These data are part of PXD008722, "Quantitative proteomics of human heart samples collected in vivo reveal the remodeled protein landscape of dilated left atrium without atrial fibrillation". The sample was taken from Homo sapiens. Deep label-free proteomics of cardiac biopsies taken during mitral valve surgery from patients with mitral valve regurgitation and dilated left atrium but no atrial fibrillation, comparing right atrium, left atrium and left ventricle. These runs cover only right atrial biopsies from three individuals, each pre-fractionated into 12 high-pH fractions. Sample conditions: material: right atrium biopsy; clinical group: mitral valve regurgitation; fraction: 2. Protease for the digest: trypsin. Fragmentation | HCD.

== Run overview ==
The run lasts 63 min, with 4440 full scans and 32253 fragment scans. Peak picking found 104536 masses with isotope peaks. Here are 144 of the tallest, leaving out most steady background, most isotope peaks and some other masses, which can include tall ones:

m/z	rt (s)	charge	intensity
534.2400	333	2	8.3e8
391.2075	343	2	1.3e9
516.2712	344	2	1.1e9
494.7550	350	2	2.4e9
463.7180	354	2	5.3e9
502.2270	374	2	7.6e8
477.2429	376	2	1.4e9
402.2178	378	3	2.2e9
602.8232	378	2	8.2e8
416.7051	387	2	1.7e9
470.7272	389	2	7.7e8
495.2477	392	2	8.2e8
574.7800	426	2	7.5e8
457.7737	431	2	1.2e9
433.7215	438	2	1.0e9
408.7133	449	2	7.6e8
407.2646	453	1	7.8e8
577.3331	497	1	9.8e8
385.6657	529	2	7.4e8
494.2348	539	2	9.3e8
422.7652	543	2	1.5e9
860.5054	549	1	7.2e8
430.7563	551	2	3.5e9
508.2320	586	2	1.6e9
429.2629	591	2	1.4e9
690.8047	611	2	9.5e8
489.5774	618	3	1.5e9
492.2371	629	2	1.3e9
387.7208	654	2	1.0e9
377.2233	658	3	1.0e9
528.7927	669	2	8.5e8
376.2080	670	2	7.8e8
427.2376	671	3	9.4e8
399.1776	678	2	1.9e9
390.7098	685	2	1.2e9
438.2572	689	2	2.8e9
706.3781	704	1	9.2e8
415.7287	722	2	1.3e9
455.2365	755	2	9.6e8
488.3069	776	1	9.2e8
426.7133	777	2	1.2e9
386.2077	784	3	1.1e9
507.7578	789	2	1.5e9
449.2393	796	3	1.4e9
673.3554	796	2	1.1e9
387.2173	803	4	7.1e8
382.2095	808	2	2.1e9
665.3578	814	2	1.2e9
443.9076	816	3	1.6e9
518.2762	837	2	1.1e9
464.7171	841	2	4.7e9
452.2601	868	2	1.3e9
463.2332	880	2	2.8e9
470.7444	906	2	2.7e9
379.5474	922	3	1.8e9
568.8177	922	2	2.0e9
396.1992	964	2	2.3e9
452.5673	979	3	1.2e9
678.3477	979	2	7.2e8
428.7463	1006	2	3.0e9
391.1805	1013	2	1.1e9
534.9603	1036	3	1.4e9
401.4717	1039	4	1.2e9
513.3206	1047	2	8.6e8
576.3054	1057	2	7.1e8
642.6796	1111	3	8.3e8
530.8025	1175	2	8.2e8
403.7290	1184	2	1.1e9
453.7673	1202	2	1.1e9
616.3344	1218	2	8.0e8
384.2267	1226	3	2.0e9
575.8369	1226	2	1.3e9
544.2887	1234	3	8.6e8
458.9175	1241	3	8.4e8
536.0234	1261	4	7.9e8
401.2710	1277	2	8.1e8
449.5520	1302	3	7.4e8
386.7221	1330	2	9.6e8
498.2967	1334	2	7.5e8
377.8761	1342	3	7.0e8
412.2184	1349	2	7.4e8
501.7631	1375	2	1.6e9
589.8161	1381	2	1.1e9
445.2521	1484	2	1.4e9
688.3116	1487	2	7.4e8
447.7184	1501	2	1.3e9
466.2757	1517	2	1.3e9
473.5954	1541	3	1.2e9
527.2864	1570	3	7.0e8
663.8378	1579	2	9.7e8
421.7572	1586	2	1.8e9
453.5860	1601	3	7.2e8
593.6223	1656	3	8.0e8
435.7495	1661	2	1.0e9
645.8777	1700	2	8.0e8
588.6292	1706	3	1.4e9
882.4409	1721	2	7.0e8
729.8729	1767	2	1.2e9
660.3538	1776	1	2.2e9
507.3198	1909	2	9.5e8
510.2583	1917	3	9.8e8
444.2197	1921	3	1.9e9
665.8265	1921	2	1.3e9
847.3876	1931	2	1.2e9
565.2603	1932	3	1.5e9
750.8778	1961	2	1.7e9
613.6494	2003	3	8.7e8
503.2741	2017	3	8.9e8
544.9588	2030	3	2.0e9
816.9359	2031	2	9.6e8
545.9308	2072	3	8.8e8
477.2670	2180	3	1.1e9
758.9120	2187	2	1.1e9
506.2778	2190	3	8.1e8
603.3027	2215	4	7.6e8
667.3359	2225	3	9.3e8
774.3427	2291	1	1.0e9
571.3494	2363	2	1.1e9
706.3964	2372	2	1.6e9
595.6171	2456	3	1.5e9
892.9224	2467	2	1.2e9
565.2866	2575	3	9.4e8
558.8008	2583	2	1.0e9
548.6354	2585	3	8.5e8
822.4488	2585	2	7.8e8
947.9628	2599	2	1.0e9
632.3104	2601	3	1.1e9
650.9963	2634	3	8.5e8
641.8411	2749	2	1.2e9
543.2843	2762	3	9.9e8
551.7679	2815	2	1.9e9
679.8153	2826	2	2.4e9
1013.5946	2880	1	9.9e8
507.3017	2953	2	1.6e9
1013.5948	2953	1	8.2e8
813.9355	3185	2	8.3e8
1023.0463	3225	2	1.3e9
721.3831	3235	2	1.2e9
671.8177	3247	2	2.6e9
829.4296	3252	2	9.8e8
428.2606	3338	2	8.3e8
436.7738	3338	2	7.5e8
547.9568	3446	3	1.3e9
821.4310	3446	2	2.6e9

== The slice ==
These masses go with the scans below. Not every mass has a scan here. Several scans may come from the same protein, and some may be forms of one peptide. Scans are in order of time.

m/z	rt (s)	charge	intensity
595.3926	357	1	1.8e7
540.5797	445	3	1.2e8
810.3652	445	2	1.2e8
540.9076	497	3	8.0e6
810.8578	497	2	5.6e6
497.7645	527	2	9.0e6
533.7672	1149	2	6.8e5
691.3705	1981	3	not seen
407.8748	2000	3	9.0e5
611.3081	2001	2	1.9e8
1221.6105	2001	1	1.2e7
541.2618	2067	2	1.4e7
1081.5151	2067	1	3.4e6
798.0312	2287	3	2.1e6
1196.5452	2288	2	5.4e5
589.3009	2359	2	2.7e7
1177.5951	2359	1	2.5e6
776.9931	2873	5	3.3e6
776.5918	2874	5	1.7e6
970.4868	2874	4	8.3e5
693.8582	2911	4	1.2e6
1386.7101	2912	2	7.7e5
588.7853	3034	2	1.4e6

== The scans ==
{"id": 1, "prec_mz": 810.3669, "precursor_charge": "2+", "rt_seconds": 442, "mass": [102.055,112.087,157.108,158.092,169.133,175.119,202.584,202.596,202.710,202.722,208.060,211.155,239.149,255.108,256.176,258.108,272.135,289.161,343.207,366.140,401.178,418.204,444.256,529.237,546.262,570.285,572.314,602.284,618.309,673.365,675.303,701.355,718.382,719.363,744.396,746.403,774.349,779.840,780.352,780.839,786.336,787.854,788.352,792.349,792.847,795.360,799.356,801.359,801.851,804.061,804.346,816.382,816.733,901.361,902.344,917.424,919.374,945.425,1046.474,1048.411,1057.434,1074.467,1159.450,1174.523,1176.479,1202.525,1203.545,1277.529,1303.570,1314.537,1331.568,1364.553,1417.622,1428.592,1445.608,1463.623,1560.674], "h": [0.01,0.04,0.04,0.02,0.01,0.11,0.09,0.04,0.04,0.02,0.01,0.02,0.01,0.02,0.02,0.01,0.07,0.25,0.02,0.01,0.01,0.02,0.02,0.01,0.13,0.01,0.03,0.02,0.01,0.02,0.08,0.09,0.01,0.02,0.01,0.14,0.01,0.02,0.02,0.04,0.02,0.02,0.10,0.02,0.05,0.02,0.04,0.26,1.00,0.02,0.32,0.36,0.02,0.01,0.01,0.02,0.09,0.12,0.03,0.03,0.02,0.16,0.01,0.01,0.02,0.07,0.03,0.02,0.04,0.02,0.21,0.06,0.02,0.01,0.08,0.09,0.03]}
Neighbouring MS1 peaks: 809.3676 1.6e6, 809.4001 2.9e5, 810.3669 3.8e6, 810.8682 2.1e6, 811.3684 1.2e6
Leading candidate: RVSTQEDEEQENR (99%)
From: Myomesin-2 (MYOM2, P54296)
Identified fragments:
102.055,Imm-E
112.087,Imm-R-17
157.108,y1-18
158.092,y1-17
175.119,y1
239.149,b2-17
256.176,b2
258.108,int(QE)
272.135,y2-17
289.161,y2
343.207,b3
401.178,y3-17
418.204,y3
444.256,b4
529.237,y4-17
546.262,y4
572.314,b5
673.365,a6
675.303,y5
701.355,b6
786.336,y6-18
799.356,b7-17
801.359,prec-18^2
801.851,prec-17^2
804.346,y6
816.382,b7
901.361,y7-18
902.344,y7-17
919.374,y7
945.425,b8
1046.474,a9
1048.411,y8
1057.434,b9-17
1074.467,b9
1159.450,y9-17
1174.523,a10
1176.479,y9
1202.525,b10
1277.529,y10
1303.570,a11
1314.537,b11-17
1331.568,b11
1364.553,y11
1417.622,a12
1428.592,b12-17
1445.608,b12
1463.623,y12

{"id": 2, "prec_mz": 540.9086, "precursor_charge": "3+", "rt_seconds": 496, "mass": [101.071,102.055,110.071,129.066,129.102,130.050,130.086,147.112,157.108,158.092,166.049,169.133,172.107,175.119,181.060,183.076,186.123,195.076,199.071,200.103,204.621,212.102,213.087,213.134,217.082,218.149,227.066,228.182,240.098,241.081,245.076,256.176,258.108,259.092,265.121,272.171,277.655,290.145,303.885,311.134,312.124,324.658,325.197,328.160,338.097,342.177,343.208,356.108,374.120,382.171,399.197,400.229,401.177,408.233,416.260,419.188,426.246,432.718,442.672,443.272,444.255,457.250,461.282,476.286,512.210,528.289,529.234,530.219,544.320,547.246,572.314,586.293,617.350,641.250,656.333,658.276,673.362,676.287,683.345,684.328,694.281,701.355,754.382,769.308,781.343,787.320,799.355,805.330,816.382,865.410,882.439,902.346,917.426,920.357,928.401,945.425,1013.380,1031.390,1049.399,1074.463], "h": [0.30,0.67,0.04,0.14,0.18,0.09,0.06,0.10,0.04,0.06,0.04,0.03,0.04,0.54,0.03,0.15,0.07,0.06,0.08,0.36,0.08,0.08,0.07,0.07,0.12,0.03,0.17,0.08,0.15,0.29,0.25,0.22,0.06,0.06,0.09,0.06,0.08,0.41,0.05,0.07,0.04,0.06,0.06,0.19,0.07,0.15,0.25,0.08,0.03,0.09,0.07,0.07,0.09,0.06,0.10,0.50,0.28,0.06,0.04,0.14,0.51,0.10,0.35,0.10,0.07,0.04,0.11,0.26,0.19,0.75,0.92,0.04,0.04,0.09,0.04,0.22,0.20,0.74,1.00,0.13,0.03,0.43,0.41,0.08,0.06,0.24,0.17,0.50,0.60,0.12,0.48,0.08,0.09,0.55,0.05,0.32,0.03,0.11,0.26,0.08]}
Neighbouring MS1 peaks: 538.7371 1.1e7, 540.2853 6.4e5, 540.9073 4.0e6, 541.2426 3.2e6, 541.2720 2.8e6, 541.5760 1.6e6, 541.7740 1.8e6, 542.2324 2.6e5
Against scan 1, this peptide measures about 0.98 Da heavier. Shared peaks include that scan's b3, b4, b5, b6, b7, b8, b9 and y1. Shifted by that mass: scan 1's y2 to 290.145, y3 to 419.188, y4 to 547.246, y5 to 676.287, y6 to 805.330.
Leading candidate: RVSTQEDEEQEN[Deamidated]R (99%)
From: Myomesin-2 (MYOM2, P54296)
Identified fragments:
101.071,Imm-Q
102.055,Imm-E
157.108,y1-18
158.092,y1-17
172.107,b3^2
175.119,y1
217.082,int(ED-28)
227.066,int(ED-18)
228.182,a2
240.098,int(QE-18)
241.081,int(EE-18)
245.076,int(ED)
256.176,b2
258.108,int(QE)
259.092,int(EE)
265.121,y4-18^2
277.655,b5-18^2
290.145,y2
325.197,b3-18
342.177,b6-18^2
343.208,b3
356.108,int(EDE-18)
374.120,int(EDE)
401.177,y3-18
416.260,a4
419.188,y3
426.246,b4-18
444.255,b4
529.234,y4-18
530.219,y4-17
544.320,a5
547.246,y4
572.314,b5
658.276,y5-18
673.362,a6
676.287,y5
683.345,b6-18
684.328,b6-17
701.355,b6
787.320,y6-18
799.355,b7-17
805.330,y6
816.382,b7
902.346,y7-18
917.426,a8
920.357,y7
928.401,b8-17
945.425,b8
1031.390,y8-18
1049.399,y8
1074.463,b9

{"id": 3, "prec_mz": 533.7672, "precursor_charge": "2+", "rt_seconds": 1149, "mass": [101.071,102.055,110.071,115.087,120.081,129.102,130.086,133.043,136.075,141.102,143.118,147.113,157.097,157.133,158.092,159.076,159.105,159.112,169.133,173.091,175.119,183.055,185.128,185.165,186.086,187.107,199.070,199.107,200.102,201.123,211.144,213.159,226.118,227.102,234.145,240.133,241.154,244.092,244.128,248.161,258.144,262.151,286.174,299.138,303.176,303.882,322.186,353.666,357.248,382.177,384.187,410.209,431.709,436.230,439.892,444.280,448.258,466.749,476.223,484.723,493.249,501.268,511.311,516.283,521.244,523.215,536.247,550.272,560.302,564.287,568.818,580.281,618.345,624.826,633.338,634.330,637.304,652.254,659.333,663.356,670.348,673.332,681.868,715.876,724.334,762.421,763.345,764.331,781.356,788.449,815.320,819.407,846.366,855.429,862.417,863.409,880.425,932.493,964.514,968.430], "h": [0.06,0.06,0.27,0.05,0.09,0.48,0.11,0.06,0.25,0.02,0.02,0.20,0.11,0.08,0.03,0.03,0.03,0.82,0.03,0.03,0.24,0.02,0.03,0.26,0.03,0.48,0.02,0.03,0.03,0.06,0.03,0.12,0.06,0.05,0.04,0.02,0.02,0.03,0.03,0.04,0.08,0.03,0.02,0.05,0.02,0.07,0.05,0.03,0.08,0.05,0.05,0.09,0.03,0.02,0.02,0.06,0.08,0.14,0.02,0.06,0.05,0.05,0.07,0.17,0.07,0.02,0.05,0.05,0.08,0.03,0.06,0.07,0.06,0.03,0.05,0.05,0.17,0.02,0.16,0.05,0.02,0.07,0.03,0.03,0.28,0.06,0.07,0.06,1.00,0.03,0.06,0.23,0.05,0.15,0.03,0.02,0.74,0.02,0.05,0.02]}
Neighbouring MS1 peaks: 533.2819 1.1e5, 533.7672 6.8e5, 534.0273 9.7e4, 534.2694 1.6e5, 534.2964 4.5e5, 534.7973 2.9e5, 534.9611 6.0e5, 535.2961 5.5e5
Leading candidate: SVVGSGSW[Trp->Kynurenin]QR (90%)
From: Myomesin-2 (MYOM2, P54296)
Identified fragments:
101.071,Imm-Q
129.102,int(VG-28)
157.097,int(VG)
158.092,y1-17
159.112,a2
175.119,y1
187.107,b2
226.118,int(VGS-18)
244.128,int(VGS)
286.174,b3
303.176,y2
353.666,y6-18^2
382.177,y7-18^2
431.709,y8-18^2
476.223,y3-17
493.249,y3
580.281,y4
637.304,y5
724.334,y6
763.345,y7-18
764.331,y7-17
781.356,y7
862.417,y8-18
880.425,y8

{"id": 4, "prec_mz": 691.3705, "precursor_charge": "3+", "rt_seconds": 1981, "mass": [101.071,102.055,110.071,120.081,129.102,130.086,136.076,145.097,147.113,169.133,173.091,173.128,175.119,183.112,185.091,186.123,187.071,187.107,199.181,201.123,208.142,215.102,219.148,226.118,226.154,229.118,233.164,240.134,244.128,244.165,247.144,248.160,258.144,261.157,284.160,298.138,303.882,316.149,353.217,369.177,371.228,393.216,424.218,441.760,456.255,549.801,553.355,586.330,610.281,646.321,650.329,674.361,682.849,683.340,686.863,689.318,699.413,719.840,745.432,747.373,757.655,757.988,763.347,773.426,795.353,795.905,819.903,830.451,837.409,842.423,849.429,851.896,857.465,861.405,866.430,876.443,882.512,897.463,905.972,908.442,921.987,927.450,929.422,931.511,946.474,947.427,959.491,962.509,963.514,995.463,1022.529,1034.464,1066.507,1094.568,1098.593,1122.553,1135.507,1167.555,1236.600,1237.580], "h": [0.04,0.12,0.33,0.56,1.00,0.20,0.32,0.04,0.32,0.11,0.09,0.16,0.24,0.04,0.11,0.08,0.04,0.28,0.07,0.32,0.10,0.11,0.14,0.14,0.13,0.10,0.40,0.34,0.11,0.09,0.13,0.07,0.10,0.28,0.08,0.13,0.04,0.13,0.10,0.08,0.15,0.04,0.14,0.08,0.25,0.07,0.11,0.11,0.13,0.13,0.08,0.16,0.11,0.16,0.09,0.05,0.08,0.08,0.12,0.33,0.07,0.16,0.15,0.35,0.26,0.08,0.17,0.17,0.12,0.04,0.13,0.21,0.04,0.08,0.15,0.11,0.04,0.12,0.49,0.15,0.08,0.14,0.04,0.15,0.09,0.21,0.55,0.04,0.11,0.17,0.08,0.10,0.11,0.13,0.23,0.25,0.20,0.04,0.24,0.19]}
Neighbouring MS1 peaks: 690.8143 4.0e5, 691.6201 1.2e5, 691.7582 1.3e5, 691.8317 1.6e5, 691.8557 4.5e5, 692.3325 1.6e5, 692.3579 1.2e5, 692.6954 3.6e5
Leading candidate: FIINDREVSDSEIHRIK selected as M+1 (90%)
From: Myomesin-2 (MYOM2, P54296)
Identified fragments:
102.055,Imm-E
110.071,Imm-H
120.081,Imm-F
129.102,y1-18
130.086,y1-17
147.113,y1
233.164,a2
261.157,b2
298.138,int(EVS-18)
316.149,int(EVS)
441.760,y7^2
553.355,y4
849.429,y14^2
882.512,y7
905.972,y15^2
962.509,y16^2

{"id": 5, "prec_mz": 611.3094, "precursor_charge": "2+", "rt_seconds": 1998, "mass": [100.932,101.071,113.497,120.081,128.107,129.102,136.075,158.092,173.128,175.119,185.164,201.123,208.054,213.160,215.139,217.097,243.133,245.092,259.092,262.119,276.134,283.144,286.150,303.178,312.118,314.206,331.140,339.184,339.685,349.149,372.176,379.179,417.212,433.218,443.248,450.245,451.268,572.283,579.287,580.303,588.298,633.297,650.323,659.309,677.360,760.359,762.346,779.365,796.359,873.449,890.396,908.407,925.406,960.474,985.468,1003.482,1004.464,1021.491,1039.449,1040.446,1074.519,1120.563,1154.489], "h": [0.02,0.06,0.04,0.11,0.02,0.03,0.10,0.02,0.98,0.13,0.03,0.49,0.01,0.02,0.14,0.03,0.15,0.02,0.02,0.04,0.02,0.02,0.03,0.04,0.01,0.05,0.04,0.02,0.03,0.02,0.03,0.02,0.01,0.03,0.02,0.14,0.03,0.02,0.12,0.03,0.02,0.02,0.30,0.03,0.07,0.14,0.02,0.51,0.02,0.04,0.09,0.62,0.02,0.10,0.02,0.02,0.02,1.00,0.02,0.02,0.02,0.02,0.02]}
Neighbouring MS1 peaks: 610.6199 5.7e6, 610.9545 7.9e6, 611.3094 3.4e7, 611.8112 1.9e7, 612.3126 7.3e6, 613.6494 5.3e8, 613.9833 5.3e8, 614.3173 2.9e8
Leading candidate: TVLEEAEFQR (99%)
From: Myomesin-2 (MYOM2, P54296)
Identified fragments:
101.071,Imm-Q
120.081,Imm-F
158.092,y1-17
173.128,a2
175.119,y1
185.164,int(VL-28)
201.123,b2
213.160,int(VL)
215.139,int(LE-28)
243.133,int(LE)
259.092,int(EE)
276.134,int(FQ)
286.150,y2-17
303.178,y2
314.206,b3
372.176,int(LEE)
433.218,y3-17
443.248,b4
450.245,y3
579.287,y4
633.297,y5-17
650.323,y5
762.346,y6-17
779.365,y6
890.396,y7-18
908.407,y7
1003.482,y8-18
1004.464,y8-17
1021.491,y8
1120.563,y9

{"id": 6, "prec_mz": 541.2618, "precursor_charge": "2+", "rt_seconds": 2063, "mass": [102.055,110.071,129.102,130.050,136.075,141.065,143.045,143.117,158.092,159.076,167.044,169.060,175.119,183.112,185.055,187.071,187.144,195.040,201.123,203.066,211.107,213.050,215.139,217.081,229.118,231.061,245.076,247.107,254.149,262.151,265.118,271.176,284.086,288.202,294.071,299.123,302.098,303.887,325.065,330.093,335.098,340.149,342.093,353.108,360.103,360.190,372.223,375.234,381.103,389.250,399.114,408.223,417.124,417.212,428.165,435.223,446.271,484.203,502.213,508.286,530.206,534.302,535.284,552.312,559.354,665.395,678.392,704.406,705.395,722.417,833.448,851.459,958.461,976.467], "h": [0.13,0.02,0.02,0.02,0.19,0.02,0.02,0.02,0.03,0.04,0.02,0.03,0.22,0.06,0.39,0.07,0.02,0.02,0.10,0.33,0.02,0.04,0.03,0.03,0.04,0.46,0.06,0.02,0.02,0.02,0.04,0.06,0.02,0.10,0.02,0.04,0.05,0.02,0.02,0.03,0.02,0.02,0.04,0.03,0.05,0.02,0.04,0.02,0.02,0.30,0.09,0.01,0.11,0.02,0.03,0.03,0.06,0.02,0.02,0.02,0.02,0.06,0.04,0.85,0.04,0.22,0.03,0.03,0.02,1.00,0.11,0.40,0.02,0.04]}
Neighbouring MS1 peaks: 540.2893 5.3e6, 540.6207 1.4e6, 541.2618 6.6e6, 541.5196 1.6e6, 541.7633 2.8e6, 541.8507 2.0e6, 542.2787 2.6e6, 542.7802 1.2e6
Leading candidate: DDEGLYTLR (99%)
From: Myomesin-2 (MYOM2, P54296)
Identified fragments:
102.055,Imm-E
136.075,Imm-Y
158.092,y1-17
159.076,int(EG-28)
169.060,int(EG-18)
175.119,y1
187.071,int(EG)
187.144,int(TL-28)
203.066,a2
213.050,b2-18
215.139,int(TL)
217.081,int(DE-28)
231.061,b2
245.076,int(DE)
247.107,int(YT-18)
265.118,int(YT)
271.176,y2-17
284.086,int(DEG-18)
288.202,y2
302.098,int(DEG)
342.093,b3-18
360.103,b3
372.223,y3-17
389.250,y3
399.114,b4-18
417.124,b4
435.223,int(GLYT)
502.213,a5
530.206,b5
534.302,y4-18
535.284,y4-17
552.312,y4
665.395,y5
704.406,y6-18
705.395,y6-17
722.417,y6
833.448,y7-18
851.459,y7

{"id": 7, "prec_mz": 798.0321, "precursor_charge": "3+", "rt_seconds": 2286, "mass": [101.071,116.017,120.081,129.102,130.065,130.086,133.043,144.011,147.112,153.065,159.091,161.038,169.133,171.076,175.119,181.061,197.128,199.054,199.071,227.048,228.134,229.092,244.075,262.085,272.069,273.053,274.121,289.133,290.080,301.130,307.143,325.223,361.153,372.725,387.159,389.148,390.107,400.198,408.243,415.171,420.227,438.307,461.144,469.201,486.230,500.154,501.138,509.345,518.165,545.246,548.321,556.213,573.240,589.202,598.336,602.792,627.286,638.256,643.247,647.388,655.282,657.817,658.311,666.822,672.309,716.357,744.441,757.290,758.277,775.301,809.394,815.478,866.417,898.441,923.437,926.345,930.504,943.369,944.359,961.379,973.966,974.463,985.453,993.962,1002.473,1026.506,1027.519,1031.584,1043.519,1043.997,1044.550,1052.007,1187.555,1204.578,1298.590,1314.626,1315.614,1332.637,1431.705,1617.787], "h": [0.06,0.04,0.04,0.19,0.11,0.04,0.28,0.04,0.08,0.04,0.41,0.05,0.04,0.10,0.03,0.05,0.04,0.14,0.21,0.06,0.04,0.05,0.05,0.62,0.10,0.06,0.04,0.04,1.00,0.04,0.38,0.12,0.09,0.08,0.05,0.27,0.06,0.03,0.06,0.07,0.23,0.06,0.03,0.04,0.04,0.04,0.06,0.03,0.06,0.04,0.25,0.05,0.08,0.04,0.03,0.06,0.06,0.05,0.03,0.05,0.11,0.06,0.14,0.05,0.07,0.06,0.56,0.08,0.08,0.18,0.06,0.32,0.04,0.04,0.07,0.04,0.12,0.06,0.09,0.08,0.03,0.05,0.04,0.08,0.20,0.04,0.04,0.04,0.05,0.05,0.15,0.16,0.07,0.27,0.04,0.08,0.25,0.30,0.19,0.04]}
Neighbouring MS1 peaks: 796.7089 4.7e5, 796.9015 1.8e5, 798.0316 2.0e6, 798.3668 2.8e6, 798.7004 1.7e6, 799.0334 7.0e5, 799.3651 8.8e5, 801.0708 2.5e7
Leading candidate: C[Carbamidomethyl]EVGTNNWVQC[Carbamidomethyl]NDAPVKIC[Carbamidomethyl]K (99%)
From: Myomesin-2 (MYOM2, P54296)
Identified fragments:
101.071,Imm-Q
129.102,y1-18
130.086,y1-17
133.043,a1
147.112,y1
159.091,Imm-W
169.133,int(PV-28)
197.128,int(PV)
228.134,int(VQ)
229.092,int(NN)
262.085,a2
272.069,b2-18
274.121,int(IC[Carbamidomethyl])
289.133,y2-18
290.080,b2
301.130,int(NW)
307.143,y2
325.223,int(PVK)
361.153,a3
372.725,y6^2
387.159,int(GTNN)
389.148,b3
390.107,int(C[Carbamidomethyl]ND)
400.198,int(NWV)
408.243,y7^2
415.171,int(NNW)
420.227,y3
438.307,int(PVKI)
461.144,int(C[Carbamidomethyl]NDA)
518.165,int(QC[Carbamidomethyl]ND)
548.321,y4
598.336,int(PVKIC[Carbamidomethyl])
602.792,y10^2
643.247,b6-18
647.388,y5
657.817,y11-18^2
658.311,y11-17^2
666.822,y11^2
716.357,y12^2
744.441,y6
757.290,b7-18
758.277,b7-17
775.301,b7
809.394,y13^2
815.478,y7
866.417,y14^2
923.437,y15^2
930.504,y8
943.369,b8-18
944.359,b8-17
961.379,b8
973.966,y16^2
974.463,y16^2 M+1
993.962,y17-17^2
1002.473,y17^2
1027.519,y9-17
1044.550,y9
1052.007,y18^2
1187.555,y10-17
1204.578,y10
1314.626,y11-18
1315.614,y11-17
1332.637,y11
1431.705,y12
1617.787,y13

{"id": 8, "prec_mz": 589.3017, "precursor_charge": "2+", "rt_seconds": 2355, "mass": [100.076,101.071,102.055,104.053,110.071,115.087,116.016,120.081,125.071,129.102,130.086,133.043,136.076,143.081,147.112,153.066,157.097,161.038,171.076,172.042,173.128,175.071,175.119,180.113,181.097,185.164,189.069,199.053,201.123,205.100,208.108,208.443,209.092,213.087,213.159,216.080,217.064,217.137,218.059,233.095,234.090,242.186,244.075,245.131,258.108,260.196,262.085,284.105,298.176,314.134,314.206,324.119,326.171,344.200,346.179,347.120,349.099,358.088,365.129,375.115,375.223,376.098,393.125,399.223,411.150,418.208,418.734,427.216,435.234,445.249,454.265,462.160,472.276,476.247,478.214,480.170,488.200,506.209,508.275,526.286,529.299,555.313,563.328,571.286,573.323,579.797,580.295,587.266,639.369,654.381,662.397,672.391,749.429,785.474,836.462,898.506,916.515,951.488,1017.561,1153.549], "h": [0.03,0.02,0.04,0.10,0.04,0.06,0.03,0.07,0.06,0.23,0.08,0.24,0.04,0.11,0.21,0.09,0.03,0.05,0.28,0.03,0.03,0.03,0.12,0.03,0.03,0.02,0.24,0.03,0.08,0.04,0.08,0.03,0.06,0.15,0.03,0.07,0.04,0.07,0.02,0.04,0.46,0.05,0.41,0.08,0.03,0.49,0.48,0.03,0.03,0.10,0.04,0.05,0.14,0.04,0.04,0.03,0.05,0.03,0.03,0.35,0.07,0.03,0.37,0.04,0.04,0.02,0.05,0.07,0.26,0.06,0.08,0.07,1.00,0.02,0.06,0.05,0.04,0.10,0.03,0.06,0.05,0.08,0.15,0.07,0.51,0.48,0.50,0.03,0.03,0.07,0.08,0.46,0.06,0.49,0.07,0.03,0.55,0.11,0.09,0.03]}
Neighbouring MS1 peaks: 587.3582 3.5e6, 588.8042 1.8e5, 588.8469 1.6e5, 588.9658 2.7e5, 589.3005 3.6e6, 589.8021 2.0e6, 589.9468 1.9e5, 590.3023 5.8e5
Leading candidate: C[Carbamidomethyl]TMLVTPDLK (99%)
From: Myomesin-2 (MYOM2, P54296)
Identified fragments:
104.053,Imm-M
129.102,y1-18
130.086,y1-17
133.043,a1
147.112,y1
173.128,int(VT-28)
185.164,int(LV-28)
201.123,int(VT)
205.100,int(TM-28)
213.087,int(PD)
213.159,int(LV)
217.137,int(ML-28)
233.095,int(TM)
234.090,a2
242.186,y2-18
244.075,b2-18
245.131,int(ML)
260.196,y2
262.085,b2
298.176,int(VTP)
314.134,int(TPD)
314.206,int(LVT)
326.171,int(PDL)
344.200,int(MLV)
346.179,int(TML)
365.129,a3
375.115,b3-18
375.223,y3
393.125,b3
427.216,int(TPDL)
445.249,int(TMLV)
454.265,y4-18
472.276,y4
478.214,a4
488.200,b4-18
506.209,b4
555.313,y5-18
573.323,y5
580.295,prec-18^2
587.266,b5-18
654.381,y6-18
672.391,y6
785.474,y7
898.506,y8-18
916.515,y8
1017.561,y9

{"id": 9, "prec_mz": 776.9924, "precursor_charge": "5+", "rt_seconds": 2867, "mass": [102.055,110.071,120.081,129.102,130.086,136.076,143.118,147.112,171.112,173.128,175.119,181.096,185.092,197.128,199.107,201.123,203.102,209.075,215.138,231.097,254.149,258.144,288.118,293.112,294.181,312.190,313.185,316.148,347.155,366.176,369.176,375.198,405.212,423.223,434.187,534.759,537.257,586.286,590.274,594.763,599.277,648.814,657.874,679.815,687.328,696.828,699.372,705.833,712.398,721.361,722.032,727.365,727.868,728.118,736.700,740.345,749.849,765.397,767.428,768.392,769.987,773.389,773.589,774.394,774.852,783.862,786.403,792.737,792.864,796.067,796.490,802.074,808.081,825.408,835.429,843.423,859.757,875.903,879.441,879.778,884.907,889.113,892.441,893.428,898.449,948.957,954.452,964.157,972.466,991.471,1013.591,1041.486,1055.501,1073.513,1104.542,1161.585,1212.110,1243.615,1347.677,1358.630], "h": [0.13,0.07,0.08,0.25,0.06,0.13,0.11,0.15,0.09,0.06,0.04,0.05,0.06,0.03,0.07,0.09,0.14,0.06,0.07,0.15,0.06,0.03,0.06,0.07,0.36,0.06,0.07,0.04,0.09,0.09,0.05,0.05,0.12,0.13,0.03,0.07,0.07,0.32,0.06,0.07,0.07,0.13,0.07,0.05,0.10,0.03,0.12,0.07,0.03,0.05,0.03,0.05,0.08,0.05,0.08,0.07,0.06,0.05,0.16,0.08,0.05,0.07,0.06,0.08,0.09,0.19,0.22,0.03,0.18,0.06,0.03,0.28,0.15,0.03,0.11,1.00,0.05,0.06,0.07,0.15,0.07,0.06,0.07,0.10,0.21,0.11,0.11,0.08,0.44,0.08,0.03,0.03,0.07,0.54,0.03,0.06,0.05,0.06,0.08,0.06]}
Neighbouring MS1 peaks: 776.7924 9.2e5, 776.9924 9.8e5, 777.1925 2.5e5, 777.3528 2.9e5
Leading candidate: EVHHKNWHEVNSSPSKPTILTVDGLTEGSLYEFK selected as M+2 (99%)
From: Myomesin-2 (MYOM2, P54296)
Identified fragments:
102.055,a1
110.071,Imm-H
120.081,Imm-F
129.102,y1-18
130.086,y1-17
136.076,Imm-Y
143.118,int(GL-28)
147.112,y1
171.112,int(GL)
181.096,int(PT-18)
185.092,int(SP)
197.128,int(TI-18)
199.107,int(PT)
201.123,a2
203.102,int(TE-28)
215.138,int(TI)
231.097,int(TE)
258.144,int(GSL)
288.118,int(TEG)
293.112,int(YE)
294.181,y2
312.190,int(PTI)
313.185,int(PSK)
316.148,int(TVD)
366.176,b3
405.212,y3-18
423.223,y3
534.759,b8^2
537.257,y9^2
586.286,y4
590.274,b15^3
599.277,b9^2
648.814,b10^2
696.828,b11-18^2
699.372,y5
705.833,b11^2
727.365,b6-18
736.700,b19^3
740.345,b12-18^2
768.392,y6-18
774.394,b20^3
783.862,b13-18^2
786.403,y6
792.864,b13^2
808.081,b21^3
825.408,y7-18
843.423,y7
875.903,b15-18^2
879.441,b23^3
879.778,b23^3 M+1
884.907,b15^2
898.449,b24^3
948.957,b16^2
954.452,y8-18
972.466,y8
1055.501,y9-18
1073.513,y9
1104.542,b19^2
1243.615,y11
1358.630,y12

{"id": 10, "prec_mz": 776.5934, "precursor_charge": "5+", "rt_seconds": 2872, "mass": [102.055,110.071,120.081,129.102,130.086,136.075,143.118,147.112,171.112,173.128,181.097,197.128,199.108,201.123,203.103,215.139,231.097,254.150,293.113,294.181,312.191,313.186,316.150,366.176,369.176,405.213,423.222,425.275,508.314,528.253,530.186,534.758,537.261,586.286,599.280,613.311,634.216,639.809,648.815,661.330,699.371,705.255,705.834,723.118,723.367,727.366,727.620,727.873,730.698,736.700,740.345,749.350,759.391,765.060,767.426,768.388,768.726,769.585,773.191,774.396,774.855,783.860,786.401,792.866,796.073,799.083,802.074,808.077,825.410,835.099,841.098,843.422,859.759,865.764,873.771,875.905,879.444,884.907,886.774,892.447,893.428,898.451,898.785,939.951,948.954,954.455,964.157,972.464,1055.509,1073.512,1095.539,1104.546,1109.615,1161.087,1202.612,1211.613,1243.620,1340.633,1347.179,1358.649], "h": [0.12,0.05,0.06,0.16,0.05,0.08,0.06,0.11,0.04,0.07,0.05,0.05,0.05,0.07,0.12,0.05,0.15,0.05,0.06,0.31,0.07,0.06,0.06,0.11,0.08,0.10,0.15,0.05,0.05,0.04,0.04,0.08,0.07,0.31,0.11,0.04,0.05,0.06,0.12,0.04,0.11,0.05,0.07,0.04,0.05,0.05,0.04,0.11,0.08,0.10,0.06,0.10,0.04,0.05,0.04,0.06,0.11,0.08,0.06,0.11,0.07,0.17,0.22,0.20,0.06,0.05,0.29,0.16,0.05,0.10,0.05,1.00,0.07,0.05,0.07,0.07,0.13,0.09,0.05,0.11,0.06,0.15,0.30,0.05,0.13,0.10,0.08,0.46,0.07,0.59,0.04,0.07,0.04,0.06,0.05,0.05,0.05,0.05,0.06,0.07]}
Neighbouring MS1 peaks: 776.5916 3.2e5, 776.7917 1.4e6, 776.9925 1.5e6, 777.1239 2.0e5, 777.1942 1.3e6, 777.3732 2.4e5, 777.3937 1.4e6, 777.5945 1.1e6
Leading candidate: EVHHKNWHEVNSSPSKPTILTVDGLTEGSLYEFK (99%)
From: Myomesin-2 (MYOM2, P54296)
Identified fragments:
102.055,a1
110.071,Imm-H
120.081,Imm-F
129.102,y1-18
130.086,y1-17
136.075,Imm-Y
143.118,int(GL-28)
147.112,y1
171.112,int(GL)
181.097,int(PT-18)
197.128,int(TI-18)
199.108,int(PT)
201.123,a2
203.103,int(TE-28)
215.139,int(TI)
231.097,int(TE)
293.113,int(YE)
294.181,y2
312.191,int(PTI)
313.186,int(PSK)
316.150,int(TVD)
366.176,b3
405.213,y3-18
423.222,y3
425.275,int(PTIL)
528.253,y9-18^2
534.758,b8^2
537.261,y9^2
586.286,y4
599.280,b9^2
639.809,b10-18^2
648.815,b10^2
699.371,y5
705.834,b11^2
727.366,b6-18
736.700,b19^3
740.345,b12-18^2
749.350,b12^2
768.388,y6-18
773.191,prec-17^5
774.396,b20^3
783.860,b13-18^2
786.401,y6
792.866,b13^2
808.077,b21^3
825.410,y7-18
841.098,b22^3
843.422,y7
875.905,b15-18^2
879.444,b23^3
884.907,b15^2
898.451,b24^3
898.785,b24^3 M+1
939.951,b16-18^2
948.954,b16^2
954.455,y8-18
972.464,y8
1055.509,y9-18
1073.512,y9
1095.539,b19-18^2
1104.546,b19^2
1161.087,b20^2
1202.612,b21-18^2
1211.613,b21^2
1243.620,y11
1340.633,y12-18
1347.179,b24^2
1358.649,y12

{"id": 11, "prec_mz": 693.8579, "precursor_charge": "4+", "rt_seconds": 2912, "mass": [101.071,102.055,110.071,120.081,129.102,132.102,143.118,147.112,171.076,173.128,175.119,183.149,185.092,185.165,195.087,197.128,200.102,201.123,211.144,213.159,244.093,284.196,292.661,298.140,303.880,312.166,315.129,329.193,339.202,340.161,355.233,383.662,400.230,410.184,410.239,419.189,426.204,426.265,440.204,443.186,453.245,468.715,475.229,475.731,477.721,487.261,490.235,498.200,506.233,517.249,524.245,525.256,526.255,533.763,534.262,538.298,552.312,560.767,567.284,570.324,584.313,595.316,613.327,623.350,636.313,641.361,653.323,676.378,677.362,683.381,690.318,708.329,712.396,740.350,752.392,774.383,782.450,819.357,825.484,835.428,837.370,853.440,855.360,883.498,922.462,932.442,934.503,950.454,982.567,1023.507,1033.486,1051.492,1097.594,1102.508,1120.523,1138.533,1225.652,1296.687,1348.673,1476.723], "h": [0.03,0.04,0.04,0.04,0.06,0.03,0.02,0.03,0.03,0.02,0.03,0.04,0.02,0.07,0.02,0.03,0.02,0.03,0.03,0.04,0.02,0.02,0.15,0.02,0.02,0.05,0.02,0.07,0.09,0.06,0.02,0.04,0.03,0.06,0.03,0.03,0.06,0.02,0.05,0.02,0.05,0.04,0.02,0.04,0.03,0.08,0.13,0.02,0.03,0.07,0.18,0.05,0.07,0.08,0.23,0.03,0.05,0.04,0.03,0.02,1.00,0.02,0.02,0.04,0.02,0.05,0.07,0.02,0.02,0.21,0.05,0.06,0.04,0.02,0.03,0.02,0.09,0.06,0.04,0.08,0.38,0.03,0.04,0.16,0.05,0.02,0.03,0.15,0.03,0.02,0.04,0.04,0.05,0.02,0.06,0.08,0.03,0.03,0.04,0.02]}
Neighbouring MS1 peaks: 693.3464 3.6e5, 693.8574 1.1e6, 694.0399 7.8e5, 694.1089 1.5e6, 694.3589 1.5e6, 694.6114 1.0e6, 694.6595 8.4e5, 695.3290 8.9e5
Leading candidate: HGLSEPSEITSPIQAQDVTVVPSAPGR (99%)
From: Myomesin-2 (MYOM2, P54296)
Identified fragments:
101.071,Imm-Q
102.055,Imm-E
110.071,Imm-H
173.128,int(LS-28)
175.119,y1
183.149,int(PI-28)
185.092,int(PS)
195.087,b2
197.128,int(VP)
200.102,int(QA)
201.123,int(LS)
211.144,int(PI)
244.093,int(QD)
292.661,y6^2
312.166,y3-17
315.129,int(AQD)
329.193,y3
339.202,int(PIQ)
400.230,y4
410.184,b8-18^2
410.239,int(PIQA)
419.189,b8^2
443.186,int(QAQD)
475.731,b9^2
487.261,y5
506.233,b5-18
517.249,b10-18^2
524.245,b5
526.255,b10^2
538.298,int(PIQAQ)
560.767,b11-18^2
567.284,y6-17
584.313,y6
613.327,y12^2
653.323,int(PIQAQD)
683.381,y7
690.318,b7-18
708.329,b7
774.383,b15^2
782.450,y8
819.357,b8-18
837.370,b8
883.498,y9
922.462,a9
932.442,b9-18
950.454,b9
982.567,y10
1033.486,b10-18
1097.594,y11
1120.523,b11-18
1138.533,b11
1225.652,y12
1296.687,y13
1348.673,b13
1476.723,b14

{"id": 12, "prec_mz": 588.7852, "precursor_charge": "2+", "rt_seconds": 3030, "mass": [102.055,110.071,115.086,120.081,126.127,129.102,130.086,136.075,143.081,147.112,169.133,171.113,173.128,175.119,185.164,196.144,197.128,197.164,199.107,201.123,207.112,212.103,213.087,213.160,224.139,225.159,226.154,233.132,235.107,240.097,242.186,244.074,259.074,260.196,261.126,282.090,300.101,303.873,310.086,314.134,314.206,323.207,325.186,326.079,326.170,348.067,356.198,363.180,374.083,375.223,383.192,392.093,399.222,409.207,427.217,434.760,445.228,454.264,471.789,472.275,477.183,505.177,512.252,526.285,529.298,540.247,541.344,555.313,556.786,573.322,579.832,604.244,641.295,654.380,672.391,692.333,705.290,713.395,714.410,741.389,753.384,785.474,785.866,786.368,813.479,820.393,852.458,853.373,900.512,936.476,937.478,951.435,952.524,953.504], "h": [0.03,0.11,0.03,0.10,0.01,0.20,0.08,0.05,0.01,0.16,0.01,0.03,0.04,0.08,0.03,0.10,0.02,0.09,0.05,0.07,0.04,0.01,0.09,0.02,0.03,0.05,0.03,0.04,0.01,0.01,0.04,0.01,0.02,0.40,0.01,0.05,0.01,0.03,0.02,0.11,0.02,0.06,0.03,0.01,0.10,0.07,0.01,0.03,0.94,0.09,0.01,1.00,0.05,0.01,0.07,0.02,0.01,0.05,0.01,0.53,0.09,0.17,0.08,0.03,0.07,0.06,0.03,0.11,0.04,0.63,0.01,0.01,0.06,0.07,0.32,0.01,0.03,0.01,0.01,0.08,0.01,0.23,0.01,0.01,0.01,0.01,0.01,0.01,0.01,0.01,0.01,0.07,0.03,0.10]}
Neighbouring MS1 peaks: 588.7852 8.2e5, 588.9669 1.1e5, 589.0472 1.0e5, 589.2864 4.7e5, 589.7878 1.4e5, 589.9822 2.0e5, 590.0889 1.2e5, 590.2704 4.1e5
Compared with scan 8, this peptide measures about 1.03 Da lighter. Recurring here: that scan's y1, y2, y3, y4, y5, y6 and y7. Shifted by that mass: scan 8's b3 to 392.093, b4 to 505.177.
Leading candidate: C[Pyro-carbamidomethyl]TM[Oxidation]LVTPDLK (75%)
From: Myomesin-2 (MYOM2, P54296), if the peptide is right
Identified fragments:
129.102,y1-18
130.086,y1-17
147.112,y1
171.113,int(TP-28)
173.128,int(VT-28)
185.164,int(LV-28)
199.107,int(TP)
201.123,int(VT)
213.087,int(PD)
213.160,int(LV)
233.132,int(M[Oxidation]L-28)
242.186,y2-18
260.196,y2
261.126,int(M[Oxidation]L)
314.134,int(TPD)
314.206,int(LVT)
326.170,int(PDL)
374.083,b3-18
375.223,y3
392.093,b3
427.217,int(TPDL)
454.264,y4-18
472.275,y4
477.183,a4
505.177,b4
540.247,b5-64
555.313,y5-18
556.786,prec-64^2
573.322,y5
604.244,b5
641.295,b6-64
654.380,y6-18
672.391,y6
705.290,b6
785.474,y7
853.373,b8-64

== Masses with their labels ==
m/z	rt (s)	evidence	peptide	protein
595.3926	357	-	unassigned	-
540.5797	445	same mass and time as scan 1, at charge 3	RVSTQEDEEQENR	MYOM2
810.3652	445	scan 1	RVSTQEDEEQENR	MYOM2
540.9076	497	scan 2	RVSTQEDEEQEN[Deamidated]R	MYOM2
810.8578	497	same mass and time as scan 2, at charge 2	RVSTQEDEEQEN[Deamidated]R	MYOM2
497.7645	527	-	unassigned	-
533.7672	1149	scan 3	SVVGSGSW[Trp->Kynurenin]QR	MYOM2
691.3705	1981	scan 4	FIINDREVSDSEIHRIK selected as M+1	MYOM2
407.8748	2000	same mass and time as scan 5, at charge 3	TVLEEAEFQR	MYOM2
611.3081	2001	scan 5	TVLEEAEFQR	MYOM2
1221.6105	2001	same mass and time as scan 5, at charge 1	TVLEEAEFQR	MYOM2
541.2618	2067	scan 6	DDEGLYTLR	MYOM2
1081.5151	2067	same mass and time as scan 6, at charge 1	DDEGLYTLR	MYOM2
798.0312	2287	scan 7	C[Carbamidomethyl]EVGTNNWVQC[Carbamidomethyl]NDAPVKIC[Carbamidomethyl]K	MYOM2
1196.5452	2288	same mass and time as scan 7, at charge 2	C[Carbamidomethyl]EVGTNNWVQC[Carbamidomethyl]NDAPVKIC[Carbamidomethyl]K	MYOM2
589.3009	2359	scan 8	C[Carbamidomethyl]TMLVTPDLK	MYOM2
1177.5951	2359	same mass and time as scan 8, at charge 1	C[Carbamidomethyl]TMLVTPDLK	MYOM2
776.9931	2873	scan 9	EVHHKNWHEVNSSPSKPTILTVDGLTEGSLYEFK selected as M+2	MYOM2
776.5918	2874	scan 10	EVHHKNWHEVNSSPSKPTILTVDGLTEGSLYEFK	MYOM2
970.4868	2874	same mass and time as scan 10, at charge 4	EVHHKNWHEVNSSPSKPTILTVDGLTEGSLYEFK	MYOM2
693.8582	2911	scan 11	HGLSEPSEITSPIQAQDVTVVPSAPGR	MYOM2
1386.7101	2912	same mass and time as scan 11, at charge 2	HGLSEPSEITSPIQAQDVTVVPSAPGR	MYOM2
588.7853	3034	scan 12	C[Pyro-carbamidomethyl]TM[Oxidation]LVTPDLK (uncertain)	MYOM2, if the peptide is right

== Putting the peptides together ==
- Scans 1, 2, 3, 4, 5, 6, 7, 8, 9, 10 and 11: 9 peptides of Myomesin-2 (MYOM2, P54296). These scans cover residues 74-86, 299-308, 348-356, 422-441, 549-558, 591-617, 751-784, 1049-1065 and 1112-1121 of its 1465 residues. Scan 12 may belong here too.